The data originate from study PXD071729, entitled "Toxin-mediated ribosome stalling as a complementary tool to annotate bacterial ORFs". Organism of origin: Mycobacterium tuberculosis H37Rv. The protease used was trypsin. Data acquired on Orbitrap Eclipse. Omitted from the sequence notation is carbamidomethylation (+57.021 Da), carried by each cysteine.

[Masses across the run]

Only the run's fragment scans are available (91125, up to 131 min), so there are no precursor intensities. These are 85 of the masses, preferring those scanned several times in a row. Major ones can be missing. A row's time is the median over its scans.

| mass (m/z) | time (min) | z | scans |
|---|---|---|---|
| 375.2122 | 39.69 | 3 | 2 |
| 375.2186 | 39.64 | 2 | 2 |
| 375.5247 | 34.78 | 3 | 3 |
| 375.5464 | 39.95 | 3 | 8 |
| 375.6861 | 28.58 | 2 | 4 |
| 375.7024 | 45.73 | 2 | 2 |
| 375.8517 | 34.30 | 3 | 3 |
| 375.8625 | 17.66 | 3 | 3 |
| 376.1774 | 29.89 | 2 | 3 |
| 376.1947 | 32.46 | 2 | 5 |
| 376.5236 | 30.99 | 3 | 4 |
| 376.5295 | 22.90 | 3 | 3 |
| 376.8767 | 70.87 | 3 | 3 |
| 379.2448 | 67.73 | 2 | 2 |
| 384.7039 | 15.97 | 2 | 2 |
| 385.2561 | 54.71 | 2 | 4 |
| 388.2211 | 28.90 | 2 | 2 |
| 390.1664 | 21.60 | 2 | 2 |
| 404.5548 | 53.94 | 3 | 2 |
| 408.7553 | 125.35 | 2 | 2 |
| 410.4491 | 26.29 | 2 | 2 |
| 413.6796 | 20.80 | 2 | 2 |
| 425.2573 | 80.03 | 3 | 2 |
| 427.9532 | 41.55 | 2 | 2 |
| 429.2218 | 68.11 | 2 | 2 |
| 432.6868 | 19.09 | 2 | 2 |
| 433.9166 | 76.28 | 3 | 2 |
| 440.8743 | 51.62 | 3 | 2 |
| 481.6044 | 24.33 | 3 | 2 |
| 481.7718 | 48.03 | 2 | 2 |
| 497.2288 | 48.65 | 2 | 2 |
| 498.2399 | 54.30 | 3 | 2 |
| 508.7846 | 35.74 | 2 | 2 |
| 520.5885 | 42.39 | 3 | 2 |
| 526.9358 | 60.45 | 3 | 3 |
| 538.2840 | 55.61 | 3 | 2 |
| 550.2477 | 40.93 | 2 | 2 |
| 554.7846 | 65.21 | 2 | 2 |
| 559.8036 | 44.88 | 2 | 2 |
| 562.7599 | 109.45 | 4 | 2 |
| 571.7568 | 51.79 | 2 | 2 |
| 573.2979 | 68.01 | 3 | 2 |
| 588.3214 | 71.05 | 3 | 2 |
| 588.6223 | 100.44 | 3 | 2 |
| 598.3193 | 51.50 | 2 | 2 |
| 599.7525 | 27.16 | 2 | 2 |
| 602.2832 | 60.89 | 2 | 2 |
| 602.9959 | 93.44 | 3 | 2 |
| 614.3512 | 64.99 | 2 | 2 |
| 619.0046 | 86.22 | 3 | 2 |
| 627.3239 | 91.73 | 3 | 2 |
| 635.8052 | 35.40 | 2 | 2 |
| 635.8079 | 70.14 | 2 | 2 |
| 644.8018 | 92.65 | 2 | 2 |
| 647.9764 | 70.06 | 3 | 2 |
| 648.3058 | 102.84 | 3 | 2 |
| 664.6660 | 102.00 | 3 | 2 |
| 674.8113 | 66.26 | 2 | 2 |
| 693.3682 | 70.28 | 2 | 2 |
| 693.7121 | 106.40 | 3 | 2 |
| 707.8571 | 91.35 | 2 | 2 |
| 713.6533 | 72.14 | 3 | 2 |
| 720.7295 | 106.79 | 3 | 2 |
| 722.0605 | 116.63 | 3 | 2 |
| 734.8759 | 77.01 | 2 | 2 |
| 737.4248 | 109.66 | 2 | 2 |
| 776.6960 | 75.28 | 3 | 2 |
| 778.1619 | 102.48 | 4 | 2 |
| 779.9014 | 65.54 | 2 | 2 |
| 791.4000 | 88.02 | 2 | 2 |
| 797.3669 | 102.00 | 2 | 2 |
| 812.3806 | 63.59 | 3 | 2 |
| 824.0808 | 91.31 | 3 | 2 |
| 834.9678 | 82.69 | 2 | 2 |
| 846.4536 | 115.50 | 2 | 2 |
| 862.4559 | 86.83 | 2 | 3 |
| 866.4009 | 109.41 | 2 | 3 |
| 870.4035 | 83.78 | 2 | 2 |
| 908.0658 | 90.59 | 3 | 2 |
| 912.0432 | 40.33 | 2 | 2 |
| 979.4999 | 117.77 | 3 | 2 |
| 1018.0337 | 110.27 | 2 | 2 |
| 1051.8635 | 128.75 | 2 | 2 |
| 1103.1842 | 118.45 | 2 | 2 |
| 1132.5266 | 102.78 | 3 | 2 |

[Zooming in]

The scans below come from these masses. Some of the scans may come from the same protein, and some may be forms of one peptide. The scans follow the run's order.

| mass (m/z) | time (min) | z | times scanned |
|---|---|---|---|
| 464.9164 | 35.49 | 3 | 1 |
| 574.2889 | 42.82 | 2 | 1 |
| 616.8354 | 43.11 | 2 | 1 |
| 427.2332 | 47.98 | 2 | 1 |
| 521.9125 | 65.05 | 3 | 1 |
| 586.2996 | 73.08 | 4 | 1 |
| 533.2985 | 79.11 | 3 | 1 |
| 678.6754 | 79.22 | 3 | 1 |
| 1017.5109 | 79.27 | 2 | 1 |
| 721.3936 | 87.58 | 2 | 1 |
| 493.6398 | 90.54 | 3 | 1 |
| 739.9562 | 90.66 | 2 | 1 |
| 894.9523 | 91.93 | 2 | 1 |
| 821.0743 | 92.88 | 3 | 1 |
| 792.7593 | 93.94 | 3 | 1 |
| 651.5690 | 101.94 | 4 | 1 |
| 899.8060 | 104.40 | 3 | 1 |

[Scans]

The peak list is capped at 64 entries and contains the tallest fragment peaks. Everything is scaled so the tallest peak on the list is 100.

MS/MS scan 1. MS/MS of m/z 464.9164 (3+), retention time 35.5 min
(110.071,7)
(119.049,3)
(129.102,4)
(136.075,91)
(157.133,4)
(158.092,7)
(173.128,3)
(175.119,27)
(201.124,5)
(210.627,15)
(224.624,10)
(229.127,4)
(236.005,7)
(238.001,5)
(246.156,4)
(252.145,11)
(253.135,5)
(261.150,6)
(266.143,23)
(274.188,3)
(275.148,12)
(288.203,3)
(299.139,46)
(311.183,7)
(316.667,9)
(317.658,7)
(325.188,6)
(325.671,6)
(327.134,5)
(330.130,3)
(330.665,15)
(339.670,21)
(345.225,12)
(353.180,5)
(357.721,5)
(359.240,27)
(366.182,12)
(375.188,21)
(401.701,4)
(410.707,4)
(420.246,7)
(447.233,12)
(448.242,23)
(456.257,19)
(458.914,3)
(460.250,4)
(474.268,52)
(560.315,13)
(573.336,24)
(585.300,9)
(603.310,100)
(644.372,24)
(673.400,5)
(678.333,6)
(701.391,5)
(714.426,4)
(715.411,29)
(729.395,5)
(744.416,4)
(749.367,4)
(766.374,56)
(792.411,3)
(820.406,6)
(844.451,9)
Candidate peptides:
1) RPGHTEAAVDLAR (firm)
From: Riboflavin biosynthesis protein RibBA (ribBA, P9WHF1)
Peak identities:
(110.071,7) = Imm-H
(119.049,3) = ?
(129.102,4) = ?
(136.075,91) = ?
(157.133,4) = ?
(158.092,7) = y1-NH3
(173.128,3) = ?
(175.119,27) = y1
(201.124,5) = ?
(210.627,15) = ?
(224.624,10) = b4^2
(229.127,4) = y2-NH3
(236.005,7) = ?
(238.001,5) = ?
(246.156,4) = y2
(252.145,11) = ?
(253.135,5) = ?
(261.150,6) = ?
(266.143,23) = b5-H2O^2
(274.188,3) = ?
(275.148,12) = b5^2
(288.203,3) = ?
(299.139,46) = ?
(311.183,7) = b3
(316.667,9) = ?
(317.658,7) = ?
(325.188,6) = ?
(325.671,6) = ?
(327.134,5) = ?
(330.130,3) = ?
(330.665,15) = b6-H2O^2
(339.670,21) = b6^2
(345.225,12) = ?
(353.180,5) = ?
(357.721,5) = ?
(359.240,27) = y3
(366.182,12) = b7-H2O^2
(375.188,21) = b7^2
(401.701,4) = b8-H2O^2
(410.707,4) = b8^2
(420.246,7) = a4
(447.233,12) = ?
(448.242,23) = b4
(456.257,19) = y4-H2O
(458.914,3) = prec-H2O^3
(460.250,4) = ?
(474.268,52) = y4
(560.315,13) = ?
(573.336,24) = y5
(585.300,9) = ?
(603.310,100) = ?
(644.372,24) = y6
(673.400,5) = ?
(678.333,6) = b6
(701.391,5) = ?
(714.426,4) = ?
(715.411,29) = y7
(729.395,5) = ?
(744.416,4) = ?
(749.367,4) = b7
(766.374,56) = ?
(792.411,3) = a8
(820.406,6) = b8
(844.451,9) = y8

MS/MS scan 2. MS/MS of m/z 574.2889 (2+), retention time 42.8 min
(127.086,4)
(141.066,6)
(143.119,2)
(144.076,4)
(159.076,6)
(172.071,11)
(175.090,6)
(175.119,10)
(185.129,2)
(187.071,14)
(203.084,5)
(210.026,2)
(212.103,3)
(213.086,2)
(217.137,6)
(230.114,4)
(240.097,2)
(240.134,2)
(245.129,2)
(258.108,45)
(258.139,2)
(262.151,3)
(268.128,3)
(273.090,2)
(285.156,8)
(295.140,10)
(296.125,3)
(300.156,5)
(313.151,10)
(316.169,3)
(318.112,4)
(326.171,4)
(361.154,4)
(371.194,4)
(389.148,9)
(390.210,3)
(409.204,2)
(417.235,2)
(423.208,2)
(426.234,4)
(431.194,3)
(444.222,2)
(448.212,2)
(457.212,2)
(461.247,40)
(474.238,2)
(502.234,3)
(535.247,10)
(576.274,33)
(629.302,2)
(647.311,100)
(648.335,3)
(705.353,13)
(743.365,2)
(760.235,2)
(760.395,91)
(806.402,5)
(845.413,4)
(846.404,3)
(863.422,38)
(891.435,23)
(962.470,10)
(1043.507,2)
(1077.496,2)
Candidate peptides:
1) NGIGTGISASDR (firm)
From: Riboflavin biosynthesis protein RibBA (ribBA, P9WHF1)
Peak identities:
(127.086,4) = ?
(141.066,6) = ?
(143.119,2) = ?
(144.076,4) = a2
(159.076,6) = ?
(172.071,11) = b2
(175.090,6) = ?
(175.119,10) = y1
(185.129,2) = ?
(187.071,14) = ?
(203.084,5) = ?
(210.026,2) = ?
(212.103,3) = ?
(213.086,2) = ?
(217.137,6) = ?
(230.114,4) = ?
(240.097,2) = ?
(240.134,2) = ?
(245.129,2) = ?
(258.108,45) = ?
(258.139,2) = ?
(262.151,3) = ?
(268.128,3) = b3-NH3
(273.090,2) = ?
(285.156,8) = b3
(295.140,10) = ?
(296.125,3) = ?
(300.156,5) = ?
(313.151,10) = ?
(316.169,3) = ?
(318.112,4) = ?
(326.171,4) = ?
(361.154,4) = ?
(371.194,4) = ?
(389.148,9) = ?
(390.210,3) = ?
(409.204,2) = ?
(417.235,2) = ?
(423.208,2) = y9-H2O^2
(426.234,4) = ?
(431.194,3) = ?
(444.222,2) = ?
(448.212,2) = y4
(457.212,2) = ?
(461.247,40) = ?
(474.238,2) = ?
(502.234,3) = ?
(535.247,10) = y5
(576.274,33) = ?
(629.302,2) = ?
(647.311,100) = ?
(648.335,3) = y6
(705.353,13) = y7
(743.365,2) = ?
(760.235,2) = ?
(760.395,91) = ?
(806.402,5) = y8
(845.413,4) = y9-H2O
(846.404,3) = ?
(863.422,38) = y9
(891.435,23) = ?
(962.470,10) = ?
(1043.507,2) = ?
(1077.496,2) = ?
Another precursor seems to contribute: ADAMLADAQSR, 2+, precursor 574.77. Ions: b2 187.071; b3 258.108; y2 262.151; b4 389.148; y3 390.210; y4 461.247; b5 502.234; y5 576.274; y6 647.311; y7 760.395; y8 891.435; y9 962.470; y10 1077.496

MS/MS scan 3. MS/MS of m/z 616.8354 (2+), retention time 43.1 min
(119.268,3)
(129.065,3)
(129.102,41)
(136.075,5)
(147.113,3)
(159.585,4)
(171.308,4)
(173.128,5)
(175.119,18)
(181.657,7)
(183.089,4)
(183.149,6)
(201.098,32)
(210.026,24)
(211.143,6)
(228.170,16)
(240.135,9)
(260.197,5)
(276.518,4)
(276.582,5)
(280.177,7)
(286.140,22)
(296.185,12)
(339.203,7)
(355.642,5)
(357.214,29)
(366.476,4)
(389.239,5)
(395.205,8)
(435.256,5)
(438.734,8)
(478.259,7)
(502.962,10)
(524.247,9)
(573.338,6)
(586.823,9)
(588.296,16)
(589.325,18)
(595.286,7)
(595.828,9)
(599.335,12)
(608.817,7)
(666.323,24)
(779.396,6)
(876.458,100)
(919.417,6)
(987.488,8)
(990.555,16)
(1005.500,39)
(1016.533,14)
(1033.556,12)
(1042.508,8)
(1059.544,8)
Candidate peptides:
1) VKEPIAAEYGR (firm)
From: Alanine dehydrogenase (ald, P9WQB1)
Peak identities:
(119.268,3) = ?
(129.065,3) = ?
(129.102,41) = ?
(136.075,5) = Imm-Y
(147.113,3) = ?
(159.585,4) = ?
(171.308,4) = ?
(173.128,5) = ?
(175.119,18) = y1
(181.657,7) = ?
(183.089,4) = ?
(183.149,6) = ?
(201.098,32) = ?
(210.026,24) = ?
(211.143,6) = b2-NH3
(228.170,16) = b2
(240.135,9) = ?
(260.197,5) = ?
(276.518,4) = ?
(276.582,5) = ?
(280.177,7) = ?
(286.140,22) = ?
(296.185,12) = ?
(339.203,7) = b3-H2O
(355.642,5) = ?
(357.214,29) = b3
(366.476,4) = ?
(389.239,5) = ?
(395.205,8) = y3
(435.256,5) = ?
(438.734,8) = y8^2
(478.259,7) = ?
(502.962,10) = ?
(524.247,9) = y4
(573.338,6) = ?
(586.823,9) = ?
(588.296,16) = ?
(589.325,18) = ?
(595.286,7) = y5
(595.828,9) = ?
(599.335,12) = ?
(608.817,7) = ?
(666.323,24) = y6
(779.396,6) = ?
(876.458,100) = y8
(919.417,6) = ?
(987.488,8) = y9-H2O
(990.555,16) = ?
(1005.500,39) = y9
(1016.533,14) = ?
(1033.556,12) = ?
(1042.508,8) = ?
(1059.544,8) = ?

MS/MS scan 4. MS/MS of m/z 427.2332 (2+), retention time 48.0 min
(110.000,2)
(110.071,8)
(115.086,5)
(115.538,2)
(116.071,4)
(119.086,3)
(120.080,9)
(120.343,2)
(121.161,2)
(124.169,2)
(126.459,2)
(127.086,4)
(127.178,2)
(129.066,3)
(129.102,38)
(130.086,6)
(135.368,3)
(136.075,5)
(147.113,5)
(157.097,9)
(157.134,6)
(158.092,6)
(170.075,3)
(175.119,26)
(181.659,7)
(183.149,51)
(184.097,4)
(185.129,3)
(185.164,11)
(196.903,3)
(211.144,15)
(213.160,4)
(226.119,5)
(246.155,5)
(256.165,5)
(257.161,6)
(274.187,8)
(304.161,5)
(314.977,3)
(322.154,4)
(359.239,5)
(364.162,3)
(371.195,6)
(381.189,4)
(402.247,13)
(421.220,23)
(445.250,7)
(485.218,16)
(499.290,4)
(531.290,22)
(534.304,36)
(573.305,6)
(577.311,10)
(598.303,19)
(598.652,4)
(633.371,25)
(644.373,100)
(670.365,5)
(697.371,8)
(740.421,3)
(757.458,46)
Candidate peptides:
1) GVVLYM[Oxidation]R (firm)
From: Riboflavin biosynthesis protein RibBA (ribBA, P9WHF1)
Peak identities:
(110.000,2) = ?
(110.071,8) = ?
(115.086,5) = ?
(115.538,2) = ?
(116.071,4) = ?
(119.086,3) = ?
(120.080,9) = ?
(120.343,2) = ?
(121.161,2) = ?
(124.169,2) = ?
(126.459,2) = ?
(127.086,4) = ?
(127.178,2) = ?
(129.066,3) = ?
(129.102,38) = a2
(130.086,6) = ?
(135.368,3) = ?
(136.075,5) = Imm-Y
(147.113,5) = ?
(157.097,9) = b2
(157.134,6) = ?
(158.092,6) = y1-NH3
(170.075,3) = ?
(175.119,26) = y1
(181.659,7) = ?
(183.149,51) = ?
(184.097,4) = ?
(185.129,3) = ?
(185.164,11) = ?
(196.903,3) = ?
(211.144,15) = ?
(213.160,4) = ?
(226.119,5) = ?
(246.155,5) = ?
(256.165,5) = b3
(257.161,6) = ?
(274.187,8) = ?
(304.161,5) = ?
(314.977,3) = ?
(322.154,4) = y2
(359.239,5) = ?
(364.162,3) = ?
(371.195,6) = ?
(381.189,4) = ?
(402.247,13) = ?
(421.220,23) = y3-CH4SO
(445.250,7) = ?
(485.218,16) = y3
(499.290,4) = ?
(531.290,22) = ?
(534.304,36) = y4-CH4SO
(573.305,6) = ?
(577.311,10) = ?
(598.303,19) = y4
(598.652,4) = ?
(633.371,25) = y5-CH4SO
(644.373,100) = ?
(670.365,5) = ?
(697.371,8) = y5
(740.421,3) = ?
(757.458,46) = ?
Another precursor seems to contribute: PIIEQVR, 2+, precursor 427.76. Ions: b2 211.144; y2 274.187; y3 402.247; y4 531.290; y5 644.373; y6 757.458

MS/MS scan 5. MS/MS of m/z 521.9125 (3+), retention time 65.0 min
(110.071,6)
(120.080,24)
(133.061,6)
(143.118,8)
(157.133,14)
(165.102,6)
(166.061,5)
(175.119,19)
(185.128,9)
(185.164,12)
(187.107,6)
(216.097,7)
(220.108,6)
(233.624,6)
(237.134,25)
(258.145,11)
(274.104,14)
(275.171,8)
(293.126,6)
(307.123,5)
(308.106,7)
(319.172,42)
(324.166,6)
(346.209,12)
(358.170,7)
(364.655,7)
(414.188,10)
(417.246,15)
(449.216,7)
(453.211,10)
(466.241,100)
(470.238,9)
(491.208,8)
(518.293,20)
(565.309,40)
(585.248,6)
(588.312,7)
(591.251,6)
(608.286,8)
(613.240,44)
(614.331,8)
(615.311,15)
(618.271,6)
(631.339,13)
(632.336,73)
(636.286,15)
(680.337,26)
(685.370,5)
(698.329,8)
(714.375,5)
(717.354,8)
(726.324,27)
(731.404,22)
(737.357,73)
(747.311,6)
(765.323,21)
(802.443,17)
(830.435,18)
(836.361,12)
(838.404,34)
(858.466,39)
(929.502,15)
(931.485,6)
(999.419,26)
Candidate peptides:
1) VHSECLTGDVFGSR (firm)
From: Riboflavin biosynthesis protein RibBA (ribBA, P9WHF1)
Peak identities:
(110.071,6) = Imm-H
(120.080,24) = Imm-F
(133.061,6) = ?
(143.118,8) = ?
(157.133,14) = ?
(165.102,6) = ?
(166.061,5) = ?
(175.119,19) = y1
(185.128,9) = ?
(185.164,12) = ?
(187.107,6) = ?
(216.097,7) = ?
(220.108,6) = ?
(233.624,6) = y4^2
(237.134,25) = b2
(258.145,11) = ?
(274.104,14) = internal TGD
(275.171,8) = ?
(293.126,6) = ?
(307.123,5) = b5^2
(308.106,7) = ?
(319.172,42) = y3
(324.166,6) = b3
(346.209,12) = ?
(358.170,7) = ?
(364.655,7) = ?
(414.188,10) = b7^2
(417.246,15) = ?
(449.216,7) = y4-NH3
(453.211,10) = b4
(466.241,100) = y4
(470.238,9) = ?
(491.208,8) = b9-H2O^2
(518.293,20) = ?
(565.309,40) = y5
(585.248,6) = a5
(588.312,7) = ?
(591.251,6) = ?
(608.286,8) = ?
(613.240,44) = b5
(614.331,8) = ?
(615.311,15) = ?
(618.271,6) = ?
(631.339,13) = ?
(632.336,73) = ?
(636.286,15) = ?
(680.337,26) = y6
(685.370,5) = ?
(698.329,8) = a6
(714.375,5) = ?
(717.354,8) = ?
(726.324,27) = b6
(731.404,22) = ?
(737.357,73) = y7
(747.311,6) = ?
(765.323,21) = ?
(802.443,17) = ?
(830.435,18) = ?
(836.361,12) = ?
(838.404,34) = y8
(858.466,39) = ?
(929.502,15) = ?
(931.485,6) = ?
(999.419,26) = b9

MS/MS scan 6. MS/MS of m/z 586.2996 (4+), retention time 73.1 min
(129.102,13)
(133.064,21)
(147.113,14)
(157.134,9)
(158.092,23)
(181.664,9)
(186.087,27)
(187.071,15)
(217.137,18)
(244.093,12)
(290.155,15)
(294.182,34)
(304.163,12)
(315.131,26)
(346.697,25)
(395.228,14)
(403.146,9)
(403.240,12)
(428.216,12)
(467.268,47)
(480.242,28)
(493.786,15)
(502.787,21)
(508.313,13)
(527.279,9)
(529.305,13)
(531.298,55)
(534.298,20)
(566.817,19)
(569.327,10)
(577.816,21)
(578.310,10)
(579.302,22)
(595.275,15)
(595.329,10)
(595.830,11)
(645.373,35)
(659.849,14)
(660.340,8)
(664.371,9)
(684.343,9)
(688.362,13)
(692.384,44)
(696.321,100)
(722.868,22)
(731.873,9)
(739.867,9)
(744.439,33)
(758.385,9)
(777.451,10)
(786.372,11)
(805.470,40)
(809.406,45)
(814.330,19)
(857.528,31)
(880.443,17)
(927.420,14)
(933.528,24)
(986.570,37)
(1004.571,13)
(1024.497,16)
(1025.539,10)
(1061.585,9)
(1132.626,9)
Candidate peptides:
1) RGHEVLIQAGAGEGSAITDADFK (firm)
From: Alanine dehydrogenase (ald, P9WQB1)
Peak identities:
(129.102,13) = y1-H2O
(133.064,21) = ?
(147.113,14) = y1
(157.134,9) = ?
(158.092,23) = ?
(181.664,9) = ?
(186.087,27) = ?
(187.071,15) = internal GE
(217.137,18) = ?
(244.093,12) = internal GEG
(290.155,15) = b5^2
(294.182,34) = y2
(304.163,12) = ?
(315.131,26) = ?
(346.697,25) = b6^2
(395.228,14) = ?
(403.146,9) = internal TDAD
(403.240,12) = b7^2
(428.216,12) = ?
(467.268,47) = b8^2
(480.242,28) = y4
(493.786,15) = b9-H2O^2
(502.787,21) = b9^2
(508.313,13) = ?
(527.279,9) = ?
(529.305,13) = ?
(531.298,55) = b10^2
(534.298,20) = ?
(566.817,19) = b11^2
(569.327,10) = ?
(577.816,21) = ?
(578.310,10) = ?
(579.302,22) = b5
(595.275,15) = y5
(595.329,10) = b12^2
(595.830,11) = b12^2+i
(645.373,35) = ?
(659.849,14) = b13^2
(660.340,8) = ?
(664.371,9) = ?
(684.343,9) = ?
(688.362,13) = b14^2
(692.384,44) = b6
(696.321,100) = y6
(722.868,22) = b15-H2O^2
(731.873,9) = b15^2
(739.867,9) = ?
(744.439,33) = ?
(758.385,9) = b16-H2O^2
(777.451,10) = ?
(786.372,11) = ?
(805.470,40) = b7
(809.406,45) = y7
(814.330,19) = ?
(857.528,31) = ?
(880.443,17) = y8
(927.420,14) = ?
(933.528,24) = b8
(986.570,37) = ?
(1004.571,13) = b9
(1024.497,16) = y10
(1025.539,10) = ?
(1061.585,9) = b10
(1132.626,9) = b11
Another precursor seems to contribute: NAELVHIFTK, 2+, precursor 586.33. Ions: b2 186.087; b3 315.131; y3 395.228; b4 428.216; y4 508.313; y5 645.373; y6 744.439; y7 857.528; y8 986.570; b9 1025.539

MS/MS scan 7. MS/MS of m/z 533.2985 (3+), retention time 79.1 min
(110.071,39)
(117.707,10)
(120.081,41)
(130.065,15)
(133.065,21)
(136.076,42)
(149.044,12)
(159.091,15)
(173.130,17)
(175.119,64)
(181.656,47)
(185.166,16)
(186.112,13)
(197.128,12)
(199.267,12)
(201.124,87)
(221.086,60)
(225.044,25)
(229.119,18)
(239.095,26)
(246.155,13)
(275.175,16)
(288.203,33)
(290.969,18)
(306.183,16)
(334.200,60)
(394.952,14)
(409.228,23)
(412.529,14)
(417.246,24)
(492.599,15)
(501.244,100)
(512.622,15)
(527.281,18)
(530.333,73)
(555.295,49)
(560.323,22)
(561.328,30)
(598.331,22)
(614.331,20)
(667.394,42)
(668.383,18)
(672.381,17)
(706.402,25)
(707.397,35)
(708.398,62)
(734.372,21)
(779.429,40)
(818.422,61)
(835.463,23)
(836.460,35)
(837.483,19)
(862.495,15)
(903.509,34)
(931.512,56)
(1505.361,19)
Candidate peptides:
1) RVGLDGYGLHIIER (firm)
From: Riboflavin biosynthesis protein RibBA (ribBA, P9WHF1)
Peak identities:
(110.071,39) = Imm-H
(117.707,10) = ?
(120.081,41) = b2-NH3^2
(130.065,15) = ?
(133.065,21) = ?
(136.076,42) = Imm-Y
(149.044,12) = ?
(159.091,15) = ?
(173.130,17) = ?
(175.119,64) = y1
(181.656,47) = ?
(185.166,16) = ?
(186.112,13) = ?
(197.128,12) = ?
(199.267,12) = ?
(201.124,87) = ?
(221.086,60) = ?
(225.044,25) = ?
(229.119,18) = ?
(239.095,26) = ?
(246.155,13) = ?
(275.175,16) = ?
(288.203,33) = ?
(290.969,18) = ?
(306.183,16) = ?
(334.200,60) = y5^2
(394.952,14) = ?
(409.228,23) = ?
(412.529,14) = ?
(417.246,24) = y3
(492.599,15) = ?
(501.244,100) = ?
(512.622,15) = ?
(527.281,18) = ?
(530.333,73) = y4
(555.295,49) = ?
(560.323,22) = ?
(561.328,30) = ?
(598.331,22) = b6
(614.331,20) = ?
(667.394,42) = y5
(668.383,18) = ?
(672.381,17) = ?
(706.402,25) = ?
(707.397,35) = ?
(708.398,62) = ?
(734.372,21) = ?
(779.429,40) = ?
(818.422,61) = b8
(835.463,23) = ?
(836.460,35) = ?
(837.483,19) = y7
(862.495,15) = ?
(903.509,34) = a9
(931.512,56) = b9
(1505.361,19) = ?

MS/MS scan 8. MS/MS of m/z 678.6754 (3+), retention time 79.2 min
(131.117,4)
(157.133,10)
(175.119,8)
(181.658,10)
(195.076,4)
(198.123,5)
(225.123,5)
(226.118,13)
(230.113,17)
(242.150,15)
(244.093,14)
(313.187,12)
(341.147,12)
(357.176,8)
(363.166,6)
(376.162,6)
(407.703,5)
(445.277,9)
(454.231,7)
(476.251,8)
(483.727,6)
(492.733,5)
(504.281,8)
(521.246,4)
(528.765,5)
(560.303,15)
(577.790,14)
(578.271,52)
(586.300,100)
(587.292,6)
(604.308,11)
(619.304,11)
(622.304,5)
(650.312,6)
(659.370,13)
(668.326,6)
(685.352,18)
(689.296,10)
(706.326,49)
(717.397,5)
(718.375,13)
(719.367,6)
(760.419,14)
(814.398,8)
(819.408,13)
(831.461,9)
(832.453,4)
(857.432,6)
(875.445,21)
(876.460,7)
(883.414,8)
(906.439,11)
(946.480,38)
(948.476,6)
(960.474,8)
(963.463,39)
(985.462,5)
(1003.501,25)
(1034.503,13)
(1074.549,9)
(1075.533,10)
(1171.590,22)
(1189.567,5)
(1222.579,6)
Candidate peptides:
1) LQAYQLQDAGADTVDANLK (firm)
From: Riboflavin biosynthesis protein RibBA (ribBA, P9WHF1)
Peak identities:
(131.117,4) = ?
(157.133,10) = ?
(175.119,8) = ?
(181.658,10) = ?
(195.076,4) = ?
(198.123,5) = ?
(225.123,5) = b2-NH3
(226.118,13) = ?
(230.113,17) = ?
(242.150,15) = b2
(244.093,14) = internal QD
(313.187,12) = b3
(341.147,12) = ?
(357.176,8) = internal LQD
(363.166,6) = internal QAY
(376.162,6) = ?
(407.703,5) = ?
(445.277,9) = y4
(454.231,7) = ?
(476.251,8) = b4
(483.727,6) = ?
(492.733,5) = ?
(504.281,8) = ?
(521.246,4) = ?
(528.765,5) = y11-H2O^2
(560.303,15) = y5
(577.790,14) = ?
(578.271,52) = ?
(586.300,100) = b5-H2O
(587.292,6) = ?
(604.308,11) = b5
(619.304,11) = ?
(622.304,5) = ?
(650.312,6) = y13-H2O^2
(659.370,13) = y6
(668.326,6) = ?
(685.352,18) = ?
(689.296,10) = ?
(706.326,49) = ?
(717.397,5) = b6
(718.375,13) = ?
(719.367,6) = ?
(760.419,14) = y7
(814.398,8) = ?
(819.408,13) = ?
(831.461,9) = ?
(832.453,4) = ?
(857.432,6) = y8-H2O
(875.445,21) = y8
(876.460,7) = ?
(883.414,8) = ?
(906.439,11) = ?
(946.480,38) = y9
(948.476,6) = ?
(960.474,8) = b8
(963.463,39) = ?
(985.462,5) = ?
(1003.501,25) = y10
(1034.503,13) = ?
(1074.549,9) = y11
(1075.533,10) = ?
(1171.590,22) = ?
(1189.567,5) = y12
(1222.579,6) = ?
Another precursor seems to contribute: AIPQDLVDETVR, 2+, precursor 678.36. Ions: y1 175.119; y4 504.281; y5 619.304; y6 718.375; y7 831.461; y10 1171.590

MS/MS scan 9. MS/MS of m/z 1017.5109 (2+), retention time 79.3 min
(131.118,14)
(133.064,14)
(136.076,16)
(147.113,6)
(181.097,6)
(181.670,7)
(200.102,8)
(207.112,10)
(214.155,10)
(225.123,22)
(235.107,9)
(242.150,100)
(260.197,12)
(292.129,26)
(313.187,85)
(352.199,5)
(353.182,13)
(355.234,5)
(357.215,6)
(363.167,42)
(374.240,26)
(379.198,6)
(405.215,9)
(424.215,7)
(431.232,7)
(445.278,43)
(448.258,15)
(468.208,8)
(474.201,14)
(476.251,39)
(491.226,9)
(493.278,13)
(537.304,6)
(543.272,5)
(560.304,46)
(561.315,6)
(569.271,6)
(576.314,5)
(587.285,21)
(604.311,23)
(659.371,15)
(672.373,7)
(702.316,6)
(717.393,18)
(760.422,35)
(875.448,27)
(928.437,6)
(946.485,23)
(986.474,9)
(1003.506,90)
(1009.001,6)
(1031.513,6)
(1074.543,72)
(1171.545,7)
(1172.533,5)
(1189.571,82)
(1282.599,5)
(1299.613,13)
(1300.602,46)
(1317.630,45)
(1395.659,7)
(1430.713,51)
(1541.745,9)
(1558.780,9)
Same neutral mass as scan 8, in a different charge state and at about the same time. The peaks in common include scan 8's y5, y6, y7, y8, y9, y10, y11 and y12.
Candidate peptides:
1) LQAYQLQDAGADTVDANLK (firm)
From: Riboflavin biosynthesis protein RibBA (ribBA, P9WHF1)
Peak identities:
(131.118,14) = ?
(133.064,14) = ?
(136.076,16) = Imm-Y
(147.113,6) = y1
(181.097,6) = ?
(181.670,7) = ?
(200.102,8) = internal QA
(207.112,10) = internal AY-CO
(214.155,10) = a2
(225.123,22) = b2-NH3
(235.107,9) = internal AY
(242.150,100) = b2
(260.197,12) = y2
(292.129,26) = internal YQ
(313.187,85) = b3
(352.199,5) = ?
(353.182,13) = ?
(355.234,5) = ?
(357.215,6) = y3-NH3
(363.167,42) = internal QAY
(374.240,26) = y3
(379.198,6) = ?
(405.215,9) = internal YQL
(424.215,7) = ?
(431.232,7) = ?
(445.278,43) = y4
(448.258,15) = a4
(468.208,8) = ?
(474.201,14) = ?
(476.251,39) = b4
(491.226,9) = internal QAYQ
(493.278,13) = ?
(537.304,6) = ?
(543.272,5) = ?
(560.304,46) = y5
(561.315,6) = ?
(569.271,6) = ?
(576.314,5) = a5
(587.285,21) = b5-NH3
(604.311,23) = b5
(659.371,15) = y6
(672.373,7) = ?
(702.316,6) = ?
(717.393,18) = b6
(760.422,35) = y7
(875.448,27) = y8
(928.437,6) = ?
(946.485,23) = y9
(986.474,9) = y10-NH3
(1003.506,90) = y10
(1009.001,6) = prec-NH3^2
(1031.513,6) = b9
(1074.543,72) = y11
(1171.545,7) = ?
(1172.533,5) = ?
(1189.571,82) = y12
(1282.599,5) = ?
(1299.613,13) = y13-H2O
(1300.602,46) = y13-NH3
(1317.630,45) = y13
(1395.659,7) = ?
(1430.713,51) = y14
(1541.745,9) = y15-NH3
(1558.780,9) = y15

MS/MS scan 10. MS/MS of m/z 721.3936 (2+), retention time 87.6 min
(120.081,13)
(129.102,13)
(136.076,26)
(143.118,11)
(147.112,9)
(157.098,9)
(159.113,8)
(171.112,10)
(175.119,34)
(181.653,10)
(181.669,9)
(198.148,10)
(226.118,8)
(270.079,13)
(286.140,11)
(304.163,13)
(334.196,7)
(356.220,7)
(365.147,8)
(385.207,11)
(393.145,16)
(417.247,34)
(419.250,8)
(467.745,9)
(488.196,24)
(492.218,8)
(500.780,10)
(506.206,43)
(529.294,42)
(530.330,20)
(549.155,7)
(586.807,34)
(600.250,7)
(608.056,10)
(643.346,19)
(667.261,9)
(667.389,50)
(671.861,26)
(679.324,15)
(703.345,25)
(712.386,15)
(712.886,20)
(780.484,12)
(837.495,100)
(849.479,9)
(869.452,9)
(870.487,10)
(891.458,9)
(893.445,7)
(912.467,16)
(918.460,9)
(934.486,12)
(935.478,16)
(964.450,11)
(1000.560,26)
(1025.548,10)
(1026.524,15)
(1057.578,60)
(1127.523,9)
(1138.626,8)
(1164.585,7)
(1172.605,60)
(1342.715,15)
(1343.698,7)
Compared with scan 7, the neutral mass is about 156.10 Da lighter. Shared peaks include that scan's y1, y3, y4, y5 and y7.
Candidate peptides:
1) VGLDGYGLHIIER (firm)
From: Riboflavin biosynthesis protein RibBA (ribBA, P9WHF1)
Peak identities:
(120.081,13) = ?
(129.102,13) = a2
(136.076,26) = Imm-Y
(143.118,11) = internal GL-CO
(147.112,9) = ?
(157.098,9) = b2
(159.113,8) = ?
(171.112,10) = internal GL
(175.119,34) = y1
(181.653,10) = ?
(181.669,9) = ?
(198.148,10) = ?
(226.118,8) = ?
(270.079,13) = ?
(286.140,11) = internal GLD
(304.163,13) = y2
(334.196,7) = ?
(356.220,7) = internal IIE
(365.147,8) = ?
(385.207,11) = b4
(393.145,16) = ?
(417.247,34) = y3
(419.250,8) = y7^2
(467.745,9) = ?
(488.196,24) = ?
(492.218,8) = ?
(500.780,10) = y8^2
(506.206,43) = ?
(529.294,42) = y9^2
(530.330,20) = y4
(549.155,7) = ?
(586.807,34) = y10^2
(600.250,7) = ?
(608.056,10) = ?
(643.346,19) = y11^2
(667.261,9) = ?
(667.389,50) = y5
(671.861,26) = y12^2
(679.324,15) = ?
(703.345,25) = ?
(712.386,15) = prec-H2O^2
(712.886,20) = prec-NH3^2
(780.484,12) = ?
(837.495,100) = y7
(849.479,9) = ?
(869.452,9) = ?
(870.487,10) = ?
(891.458,9) = ?
(893.445,7) = ?
(912.467,16) = b9
(918.460,9) = ?
(934.486,12) = ?
(935.478,16) = ?
(964.450,11) = ?
(1000.560,26) = y8
(1025.548,10) = b10
(1026.524,15) = ?
(1057.578,60) = y9
(1127.523,9) = ?
(1138.626,8) = b11
(1164.585,7) = ?
(1172.605,60) = y10
(1342.715,15) = y12
(1343.698,7) = ?

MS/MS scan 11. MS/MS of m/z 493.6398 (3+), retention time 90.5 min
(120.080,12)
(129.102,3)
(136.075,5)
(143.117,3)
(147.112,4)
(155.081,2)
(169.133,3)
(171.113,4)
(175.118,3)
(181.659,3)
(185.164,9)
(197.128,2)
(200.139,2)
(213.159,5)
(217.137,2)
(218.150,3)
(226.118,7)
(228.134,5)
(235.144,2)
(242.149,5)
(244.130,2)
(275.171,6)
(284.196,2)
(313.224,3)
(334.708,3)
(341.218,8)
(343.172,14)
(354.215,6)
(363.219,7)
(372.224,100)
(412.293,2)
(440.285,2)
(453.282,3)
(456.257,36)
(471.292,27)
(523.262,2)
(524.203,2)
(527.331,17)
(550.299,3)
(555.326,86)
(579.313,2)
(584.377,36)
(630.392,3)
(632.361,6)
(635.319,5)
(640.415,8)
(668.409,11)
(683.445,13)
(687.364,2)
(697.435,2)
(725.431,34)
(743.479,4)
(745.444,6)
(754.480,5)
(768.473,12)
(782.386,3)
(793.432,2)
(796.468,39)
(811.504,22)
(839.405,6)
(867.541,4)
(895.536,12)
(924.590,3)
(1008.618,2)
Candidate peptides:
1) RADLVIGAVLVPGAK (firm)
From: Alanine dehydrogenase (ald, P9WQB1)
Peak identities:
(120.080,12) = ?
(129.102,3) = y1-H2O
(136.075,5) = ?
(143.117,3) = internal IG-CO
(147.112,4) = y1
(155.081,2) = internal PG
(169.133,3) = internal VP-CO
(171.113,4) = internal IG
(175.118,3) = ?
(181.659,3) = ?
(185.164,9) = internal LV-CO
(197.128,2) = internal VP
(200.139,2) = y2-H2O
(213.159,5) = internal LV
(217.137,2) = ?
(218.150,3) = y2
(226.118,7) = internal PGA
(228.134,5) = internal GAV
(235.144,2) = ?
(242.149,5) = internal IGA
(244.130,2) = ?
(275.171,6) = y3
(284.196,2) = internal AVL
(313.224,3) = ?
(334.708,3) = b6^2
(341.218,8) = internal VIGA
(343.172,14) = b3
(354.215,6) = b7-H2O^2
(363.219,7) = b7^2
(372.224,100) = y4
(412.293,2) = ?
(440.285,2) = ?
(453.282,3) = ?
(456.257,36) = b4
(471.292,27) = y5
(523.262,2) = ?
(524.203,2) = ?
(527.331,17) = a5
(550.299,3) = ?
(555.326,86) = b5
(579.313,2) = ?
(584.377,36) = y6
(630.392,3) = ?
(632.361,6) = ?
(635.319,5) = ?
(640.415,8) = a6
(668.409,11) = b6
(683.445,13) = y7
(687.364,2) = ?
(697.435,2) = a7
(725.431,34) = b7
(743.479,4) = ?
(745.444,6) = ?
(754.480,5) = y8
(768.473,12) = a8
(782.386,3) = ?
(793.432,2) = ?
(796.468,39) = b8
(811.504,22) = y9
(839.405,6) = ?
(867.541,4) = a9
(895.536,12) = b9
(924.590,3) = y10
(1008.618,2) = b10

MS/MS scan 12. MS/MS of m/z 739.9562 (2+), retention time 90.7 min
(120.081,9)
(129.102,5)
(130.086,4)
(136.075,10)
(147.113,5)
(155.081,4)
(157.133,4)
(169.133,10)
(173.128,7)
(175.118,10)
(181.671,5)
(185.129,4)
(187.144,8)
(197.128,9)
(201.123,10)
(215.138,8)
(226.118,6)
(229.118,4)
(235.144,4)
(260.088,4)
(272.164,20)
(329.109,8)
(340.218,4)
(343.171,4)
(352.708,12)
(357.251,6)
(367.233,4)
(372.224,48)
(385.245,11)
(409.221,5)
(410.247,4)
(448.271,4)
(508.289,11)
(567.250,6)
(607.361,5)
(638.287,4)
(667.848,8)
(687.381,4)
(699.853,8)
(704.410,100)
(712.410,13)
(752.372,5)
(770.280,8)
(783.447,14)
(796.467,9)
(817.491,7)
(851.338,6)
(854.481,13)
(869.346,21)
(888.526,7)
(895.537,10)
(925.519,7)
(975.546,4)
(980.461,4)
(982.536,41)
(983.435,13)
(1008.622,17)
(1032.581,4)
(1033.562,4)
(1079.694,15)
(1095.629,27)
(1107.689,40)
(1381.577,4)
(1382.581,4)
The same neutral mass as scan 11, at another charge and at about the same time. Recurring here: scan 11's b3, b8, b9, b10, y1 and y4.
Candidate peptides:
1) RADLVIGAVLVPGAK (good)
From: Alanine dehydrogenase (ald, P9WQB1)
Peak identities:
(120.081,9) = ?
(129.102,5) = y1-H2O
(130.086,4) = y1-NH3
(136.075,10) = ?
(147.113,5) = y1
(155.081,4) = ?
(157.133,4) = ?
(169.133,10) = ?
(173.128,7) = ?
(175.118,10) = ?
(181.671,5) = ?
(185.129,4) = ?
(187.144,8) = ?
(197.128,9) = ?
(201.123,10) = y2-NH3
(215.138,8) = ?
(226.118,6) = internal PGA
(229.118,4) = ?
(235.144,4) = ?
(260.088,4) = ?
(272.164,20) = ?
(329.109,8) = ?
(340.218,4) = ?
(343.171,4) = b3
(352.708,12) = ?
(357.251,6) = ?
(367.233,4) = internal LVPG
(372.224,48) = y4
(385.245,11) = ?
(409.221,5) = ?
(410.247,4) = ?
(448.271,4) = b9^2
(508.289,11) = ?
(567.250,6) = ?
(607.361,5) = ?
(638.287,4) = ?
(667.848,8) = ?
(687.381,4) = ?
(699.853,8) = ?
(704.410,100) = ?
(712.410,13) = ?
(752.372,5) = ?
(770.280,8) = ?
(783.447,14) = ?
(796.467,9) = b8
(817.491,7) = ?
(851.338,6) = ?
(854.481,13) = ?
(869.346,21) = ?
(888.526,7) = ?
(895.537,10) = b9
(925.519,7) = ?
(975.546,4) = ?
(980.461,4) = ?
(982.536,41) = ?
(983.435,13) = ?
(1008.622,17) = b10
(1032.581,4) = ?
(1033.562,4) = ?
(1079.694,15) = a11
(1095.629,27) = ?
(1107.689,40) = b11
(1381.577,4) = ?
(1382.581,4) = ?
Another precursor seems to contribute: EVDHCEVISDGSAIPVVSFR, 3+, precursor 739.36. Ions: y1 175.118; b2 229.118; y3 409.221; y4 508.289; y5 607.361; y6 704.410; b6 770.280; y7 817.491; b7 869.346; y8 888.526; y10 1032.581

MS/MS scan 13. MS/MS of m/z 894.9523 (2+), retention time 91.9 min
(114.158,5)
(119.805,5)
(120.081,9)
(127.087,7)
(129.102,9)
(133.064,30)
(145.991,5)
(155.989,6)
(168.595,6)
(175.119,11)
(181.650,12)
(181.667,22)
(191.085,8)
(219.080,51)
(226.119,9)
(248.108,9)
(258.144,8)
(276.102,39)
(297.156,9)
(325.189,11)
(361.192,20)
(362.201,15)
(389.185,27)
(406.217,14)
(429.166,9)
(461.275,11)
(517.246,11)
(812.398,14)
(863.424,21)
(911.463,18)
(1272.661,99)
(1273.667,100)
Candidate peptides:
1) M[Oxidation]AGLQPAGAICEIVSQK (good)
From: Riboflavin biosynthesis protein RibBA (ribBA, P9WHF1)
Peak identities:
(114.158,5) = ?
(119.805,5) = ?
(120.081,9) = ?
(127.087,7) = ?
(129.102,9) = y1-H2O
(133.064,30) = ?
(145.991,5) = ?
(155.989,6) = ?
(168.595,6) = ?
(175.119,11) = ?
(181.650,12) = ?
(181.667,22) = ?
(191.085,8) = a2
(219.080,51) = b2
(226.119,9) = internal QP
(248.108,9) = a3
(258.144,8) = y2-NH3
(276.102,39) = b3
(297.156,9) = internal QPA
(325.189,11) = b4-CH4SO
(361.192,20) = a4
(362.201,15) = y3
(389.185,27) = b4
(406.217,14) = ?
(429.166,9) = ?
(461.275,11) = y4
(517.246,11) = b5
(812.398,14) = ?
(863.424,21) = y7
(911.463,18) = ?
(1272.661,99) = y12
(1273.667,100) = y12+i

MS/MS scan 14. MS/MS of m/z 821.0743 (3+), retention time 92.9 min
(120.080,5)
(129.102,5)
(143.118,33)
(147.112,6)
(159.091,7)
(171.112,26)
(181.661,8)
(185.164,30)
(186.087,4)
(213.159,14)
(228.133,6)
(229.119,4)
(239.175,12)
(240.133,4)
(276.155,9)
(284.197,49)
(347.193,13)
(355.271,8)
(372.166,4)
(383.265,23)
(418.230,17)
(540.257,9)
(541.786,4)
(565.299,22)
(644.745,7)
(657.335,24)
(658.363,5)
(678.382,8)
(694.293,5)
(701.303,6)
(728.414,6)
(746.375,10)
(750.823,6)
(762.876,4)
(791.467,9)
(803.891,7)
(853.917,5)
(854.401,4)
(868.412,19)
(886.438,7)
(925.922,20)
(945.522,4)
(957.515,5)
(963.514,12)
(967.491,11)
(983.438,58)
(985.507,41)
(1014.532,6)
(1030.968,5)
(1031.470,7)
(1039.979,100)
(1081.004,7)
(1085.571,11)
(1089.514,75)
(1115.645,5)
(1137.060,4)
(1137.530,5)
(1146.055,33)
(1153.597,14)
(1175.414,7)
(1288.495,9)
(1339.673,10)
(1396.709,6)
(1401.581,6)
Candidate peptides:
1) AVIVIDDEDRENEGDLIFAAEK (firm)
From: Riboflavin biosynthesis protein RibBA (ribBA, P9WHF1)
Peak identities:
(120.080,5) = Imm-F
(129.102,5) = y1-H2O
(143.118,33) = a2
(147.112,6) = y1
(159.091,7) = ?
(171.112,26) = b2
(181.661,8) = ?
(185.164,30) = internal VI-CO
(186.087,4) = ?
(213.159,14) = internal VI
(228.133,6) = ?
(229.119,4) = internal ID
(239.175,12) = ?
(240.133,4) = ?
(276.155,9) = y2
(284.197,49) = b3
(347.193,13) = y3
(355.271,8) = a4
(372.166,4) = ?
(383.265,23) = b4
(418.230,17) = y4
(540.257,9) = ?
(541.786,4) = ?
(565.299,22) = y5
(644.745,7) = ?
(657.335,24) = ?
(658.363,5) = ?
(678.382,8) = y6
(694.293,5) = ?
(701.303,6) = ?
(728.414,6) = ?
(746.375,10) = y13^2
(750.823,6) = ?
(762.876,4) = ?
(791.467,9) = y7
(803.891,7) = y14^2
(853.917,5) = ?
(854.401,4) = ?
(868.412,19) = y15^2
(886.438,7) = ?
(925.922,20) = y16^2
(945.522,4) = ?
(957.515,5) = ?
(963.514,12) = y9
(967.491,11) = ?
(983.438,58) = y17^2
(985.507,41) = ?
(1014.532,6) = ?
(1030.968,5) = y18-H2O^2
(1031.470,7) = y18-NH3^2
(1039.979,100) = y18^2
(1081.004,7) = y19-NH3^2
(1085.571,11) = ?
(1089.514,75) = y19^2
(1115.645,5) = ?
(1137.060,4) = y20-H2O^2
(1137.530,5) = ?
(1146.055,33) = y20^2
(1153.597,14) = ?
(1175.414,7) = ?
(1288.495,9) = ?
(1339.673,10) = ?
(1396.709,6) = ?
(1401.581,6) = ?
Another precursor seems to contribute: EQPHPSPIVPAWGQV, 2+, precursor 821.42. Ions: y6 657.335; b8 886.438; b9 985.507; b11 1153.597; b12 1339.673; b13 1396.709

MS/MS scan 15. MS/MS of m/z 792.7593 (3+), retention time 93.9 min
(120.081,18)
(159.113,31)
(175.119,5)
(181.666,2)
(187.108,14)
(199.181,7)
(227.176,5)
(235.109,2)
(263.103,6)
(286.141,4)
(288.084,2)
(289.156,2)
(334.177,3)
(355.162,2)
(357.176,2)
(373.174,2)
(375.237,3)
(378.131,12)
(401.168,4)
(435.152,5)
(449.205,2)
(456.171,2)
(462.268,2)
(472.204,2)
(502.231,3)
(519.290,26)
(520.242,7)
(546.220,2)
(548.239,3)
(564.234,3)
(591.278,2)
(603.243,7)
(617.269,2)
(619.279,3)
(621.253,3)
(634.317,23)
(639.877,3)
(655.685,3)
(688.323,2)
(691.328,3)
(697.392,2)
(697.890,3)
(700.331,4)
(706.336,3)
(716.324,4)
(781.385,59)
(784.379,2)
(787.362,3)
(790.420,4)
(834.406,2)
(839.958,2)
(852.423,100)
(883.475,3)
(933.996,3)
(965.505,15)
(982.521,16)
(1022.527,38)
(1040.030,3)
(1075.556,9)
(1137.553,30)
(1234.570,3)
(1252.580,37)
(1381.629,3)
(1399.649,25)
Candidate peptides:
1) LLADPTSVADDFTRPGHVVPLR (good)
From: Riboflavin biosynthesis protein RibBA (ribBA, P9WHF1)
Peak identities:
(120.081,18) = Imm-F
(159.113,31) = ?
(175.119,5) = y1
(181.666,2) = ?
(187.108,14) = ?
(199.181,7) = a2
(227.176,5) = b2
(235.109,2) = ?
(263.103,6) = ?
(286.141,4) = ?
(288.084,2) = ?
(289.156,2) = ?
(334.177,3) = ?
(355.162,2) = ?
(357.176,2) = ?
(373.174,2) = ?
(375.237,3) = ?
(378.131,12) = ?
(401.168,4) = ?
(435.152,5) = ?
(449.205,2) = ?
(456.171,2) = ?
(462.268,2) = ?
(472.204,2) = ?
(502.231,3) = ?
(519.290,26) = ?
(520.242,7) = ?
(546.220,2) = ?
(548.239,3) = ?
(564.234,3) = ?
(591.278,2) = ?
(603.243,7) = ?
(617.269,2) = ?
(619.279,3) = ?
(621.253,3) = ?
(634.317,23) = ?
(639.877,3) = y11^2
(655.685,3) = ?
(688.323,2) = ?
(691.328,3) = ?
(697.392,2) = y12^2
(697.890,3) = y12^2+i
(700.331,4) = ?
(706.336,3) = ?
(716.324,4) = ?
(781.385,59) = ?
(784.379,2) = ?
(787.362,3) = ?
(790.420,4) = y14^2
(834.406,2) = ?
(839.958,2) = y15^2
(852.423,100) = ?
(883.475,3) = y16^2
(933.996,3) = y17^2
(965.505,15) = b10-H2O
(982.521,16) = y18^2
(1022.527,38) = ?
(1040.030,3) = y19^2
(1075.556,9) = y20^2
(1137.553,30) = ?
(1234.570,3) = ?
(1252.580,37) = ?
(1381.629,3) = ?
(1399.649,25) = ?
Another precursor seems to contribute: SVFDDGLAFDGSSIR, 2+, precursor 793.38. Ions: b2 187.108; b3 334.177; y3 375.237; b4 449.205; y4 462.268; y5 519.290; b5 564.234; b6 621.253; y6 634.317; y7 781.385; y8 852.423; y10 1022.527; y11 1137.553; y12 1252.580; y13 1399.649

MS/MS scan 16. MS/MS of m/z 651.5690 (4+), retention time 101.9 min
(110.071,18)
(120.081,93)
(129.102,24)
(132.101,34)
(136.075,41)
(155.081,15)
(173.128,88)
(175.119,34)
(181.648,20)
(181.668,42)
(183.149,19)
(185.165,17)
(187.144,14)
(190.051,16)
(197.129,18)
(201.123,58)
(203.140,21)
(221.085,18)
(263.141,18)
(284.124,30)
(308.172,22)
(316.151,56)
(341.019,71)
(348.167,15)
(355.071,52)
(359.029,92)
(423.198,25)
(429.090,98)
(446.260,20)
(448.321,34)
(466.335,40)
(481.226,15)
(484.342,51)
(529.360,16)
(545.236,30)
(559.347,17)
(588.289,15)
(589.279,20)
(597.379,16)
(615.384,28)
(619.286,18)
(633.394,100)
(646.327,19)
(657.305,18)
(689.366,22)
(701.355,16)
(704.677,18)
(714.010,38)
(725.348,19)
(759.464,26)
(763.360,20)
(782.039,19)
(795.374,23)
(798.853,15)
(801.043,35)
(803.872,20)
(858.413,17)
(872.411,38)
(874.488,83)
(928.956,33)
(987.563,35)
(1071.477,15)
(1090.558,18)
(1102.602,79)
Candidate peptides:
1) LGHDLAGLDDFHESVHLPGEFGGAL (good)
From: Riboflavin biosynthesis protein RibBA (ribBA, P9WHF1)
Peak identities:
(110.071,18) = Imm-H
(120.081,93) = Imm-F
(129.102,24) = ?
(132.101,34) = y1
(136.075,41) = ?
(155.081,15) = ?
(173.128,88) = ?
(175.119,34) = ?
(181.648,20) = ?
(181.668,42) = ?
(183.149,19) = ?
(185.165,17) = ?
(187.144,14) = ?
(190.051,16) = ?
(197.129,18) = ?
(201.123,58) = ?
(203.140,21) = y2
(221.085,18) = ?
(263.141,18) = ?
(284.124,30) = internal PGE
(308.172,22) = b3
(316.151,56) = internal ESV
(341.019,71) = ?
(348.167,15) = ?
(355.071,52) = ?
(359.029,92) = ?
(423.198,25) = b4
(429.090,98) = ?
(446.260,20) = ?
(448.321,34) = ?
(466.335,40) = ?
(481.226,15) = ?
(484.342,51) = ?
(529.360,16) = ?
(545.236,30) = internal PGEFGG
(559.347,17) = ?
(588.289,15) = ?
(589.279,20) = ?
(597.379,16) = ?
(615.384,28) = ?
(619.286,18) = ?
(633.394,100) = ?
(646.327,19) = b7-H2O
(657.305,18) = ?
(689.366,22) = ?
(701.355,16) = ?
(704.677,18) = ?
(714.010,38) = b20^3
(725.348,19) = y14^2
(759.464,26) = ?
(763.360,20) = ?
(782.039,19) = b22^3
(795.374,23) = ?
(798.853,15) = ?
(801.043,35) = b23^3
(803.872,20) = b15^2
(858.413,17) = ?
(872.411,38) = b16^2
(874.488,83) = ?
(928.956,33) = b17^2
(987.563,35) = ?
(1071.477,15) = ?
(1090.558,18) = ?
(1102.602,79) = ?

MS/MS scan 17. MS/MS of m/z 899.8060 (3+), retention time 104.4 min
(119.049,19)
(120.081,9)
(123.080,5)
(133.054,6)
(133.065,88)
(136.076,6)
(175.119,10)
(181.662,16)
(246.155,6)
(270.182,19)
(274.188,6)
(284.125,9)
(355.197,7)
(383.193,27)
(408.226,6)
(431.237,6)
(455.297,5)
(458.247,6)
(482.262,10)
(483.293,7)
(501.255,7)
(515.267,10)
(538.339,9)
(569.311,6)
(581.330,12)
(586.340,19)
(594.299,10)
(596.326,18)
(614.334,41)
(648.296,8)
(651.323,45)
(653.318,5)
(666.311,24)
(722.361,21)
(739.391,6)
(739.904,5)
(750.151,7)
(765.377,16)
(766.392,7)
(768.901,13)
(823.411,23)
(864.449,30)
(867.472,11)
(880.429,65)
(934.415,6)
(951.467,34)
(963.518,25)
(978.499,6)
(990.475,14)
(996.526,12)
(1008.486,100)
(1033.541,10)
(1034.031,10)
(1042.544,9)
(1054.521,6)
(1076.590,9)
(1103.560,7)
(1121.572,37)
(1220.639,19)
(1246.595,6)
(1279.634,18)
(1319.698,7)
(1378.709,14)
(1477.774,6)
Candidate peptides:
1) GVLMGGVPGVEPADVVVIGAGTAGYNAAR (firm)
From: Alanine dehydrogenase (ald, P9WQB1)
Peak identities:
(119.049,19) = ?
(120.081,9) = ?
(123.080,5) = ?
(133.054,6) = ?
(133.065,88) = ?
(136.076,6) = Imm-Y
(175.119,10) = y1
(181.662,16) = ?
(246.155,6) = y2
(270.182,19) = b3
(274.188,6) = ?
(284.125,9) = internal PAD
(355.197,7) = ?
(383.193,27) = internal PGVE
(408.226,6) = ?
(431.237,6) = y4
(455.297,5) = ?
(458.247,6) = b5
(482.262,10) = internal PADVV
(483.293,7) = ?
(501.255,7) = ?
(515.267,10) = b6
(538.339,9) = ?
(569.311,6) = ?
(581.330,12) = internal PADVVV
(586.340,19) = a7
(594.299,10) = y5
(596.326,18) = b7-H2O
(614.334,41) = b7
(648.296,8) = ?
(651.323,45) = y6
(653.318,5) = ?
(666.311,24) = ?
(722.361,21) = y7
(739.391,6) = ?
(739.904,5) = ?
(750.151,7) = ?
(765.377,16) = ?
(766.392,7) = ?
(768.901,13) = ?
(823.411,23) = y8
(864.449,30) = ?
(867.472,11) = b10
(880.429,65) = y9
(934.415,6) = ?
(951.467,34) = y10
(963.518,25) = ?
(978.499,6) = b11-H2O
(990.475,14) = y11-H2O
(996.526,12) = b11
(1008.486,100) = y11
(1033.541,10) = y22-H2O^2
(1034.031,10) = y22-NH3^2
(1042.544,9) = y22^2
(1054.521,6) = ?
(1076.590,9) = ?
(1103.560,7) = y12-H2O
(1121.572,37) = y12
(1220.639,19) = y13
(1246.595,6) = ?
(1279.634,18) = b14
(1319.698,7) = y14
(1378.709,14) = b15
(1477.774,6) = b16

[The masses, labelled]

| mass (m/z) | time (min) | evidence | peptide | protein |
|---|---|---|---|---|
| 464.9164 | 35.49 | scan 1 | RPGHTEAAVDLAR | ribBA |
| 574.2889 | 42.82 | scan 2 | NGIGTGISASDR | ribBA |
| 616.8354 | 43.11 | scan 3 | VKEPIAAEYGR | ald |
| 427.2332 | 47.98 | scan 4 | GVVLYM[Oxidation]R | ribBA |
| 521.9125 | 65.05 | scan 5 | VHSECLTGDVFGSR | ribBA |
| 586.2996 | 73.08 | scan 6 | RGHEVLIQAGAGEGSAITDADFK | ald |
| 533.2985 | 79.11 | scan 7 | RVGLDGYGLHIIER | ribBA |
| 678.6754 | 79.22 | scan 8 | LQAYQLQDAGADTVDANLK | ribBA |
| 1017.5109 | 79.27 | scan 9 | LQAYQLQDAGADTVDANLK | ribBA |
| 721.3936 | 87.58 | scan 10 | VGLDGYGLHIIER | ribBA |
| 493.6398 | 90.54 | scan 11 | RADLVIGAVLVPGAK | ald |
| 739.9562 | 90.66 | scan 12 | RADLVIGAVLVPGAK | ald |
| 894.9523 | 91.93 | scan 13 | M[Oxidation]AGLQPAGAICEIVSQK | ribBA |
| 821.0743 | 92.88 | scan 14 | AVIVIDDEDRENEGDLIFAAEK | ribBA |
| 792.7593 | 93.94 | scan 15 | LLADPTSVADDFTRPGHVVPLR | ribBA |
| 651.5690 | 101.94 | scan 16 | LGHDLAGLDDFHESVHLPGEFGGAL | ribBA |
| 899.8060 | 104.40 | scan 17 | GVLMGGVPGVEPADVVVIGAGTAGYNAAR | ald |

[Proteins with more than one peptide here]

- Scans 1, 2, 4, 5, 7, 8, 9, 10, 13, 14, 15 and 16: 11 peptides of Riboflavin biosynthesis protein RibBA (ribBA, P9WHF1). These scans cover residues 19-40, 94-105, 111-132, 141-170, 260-273, 294-300, 313-331, 366-379 and 401-425 of its 425 residues.
- Scans 3, 6, 11, 12 and 17: 4 peptides of Alanine dehydrogenase (ald, P9WQB1). These scans cover residues 29-51, 74-84, 157-185 and 231-245 of its 371 residues.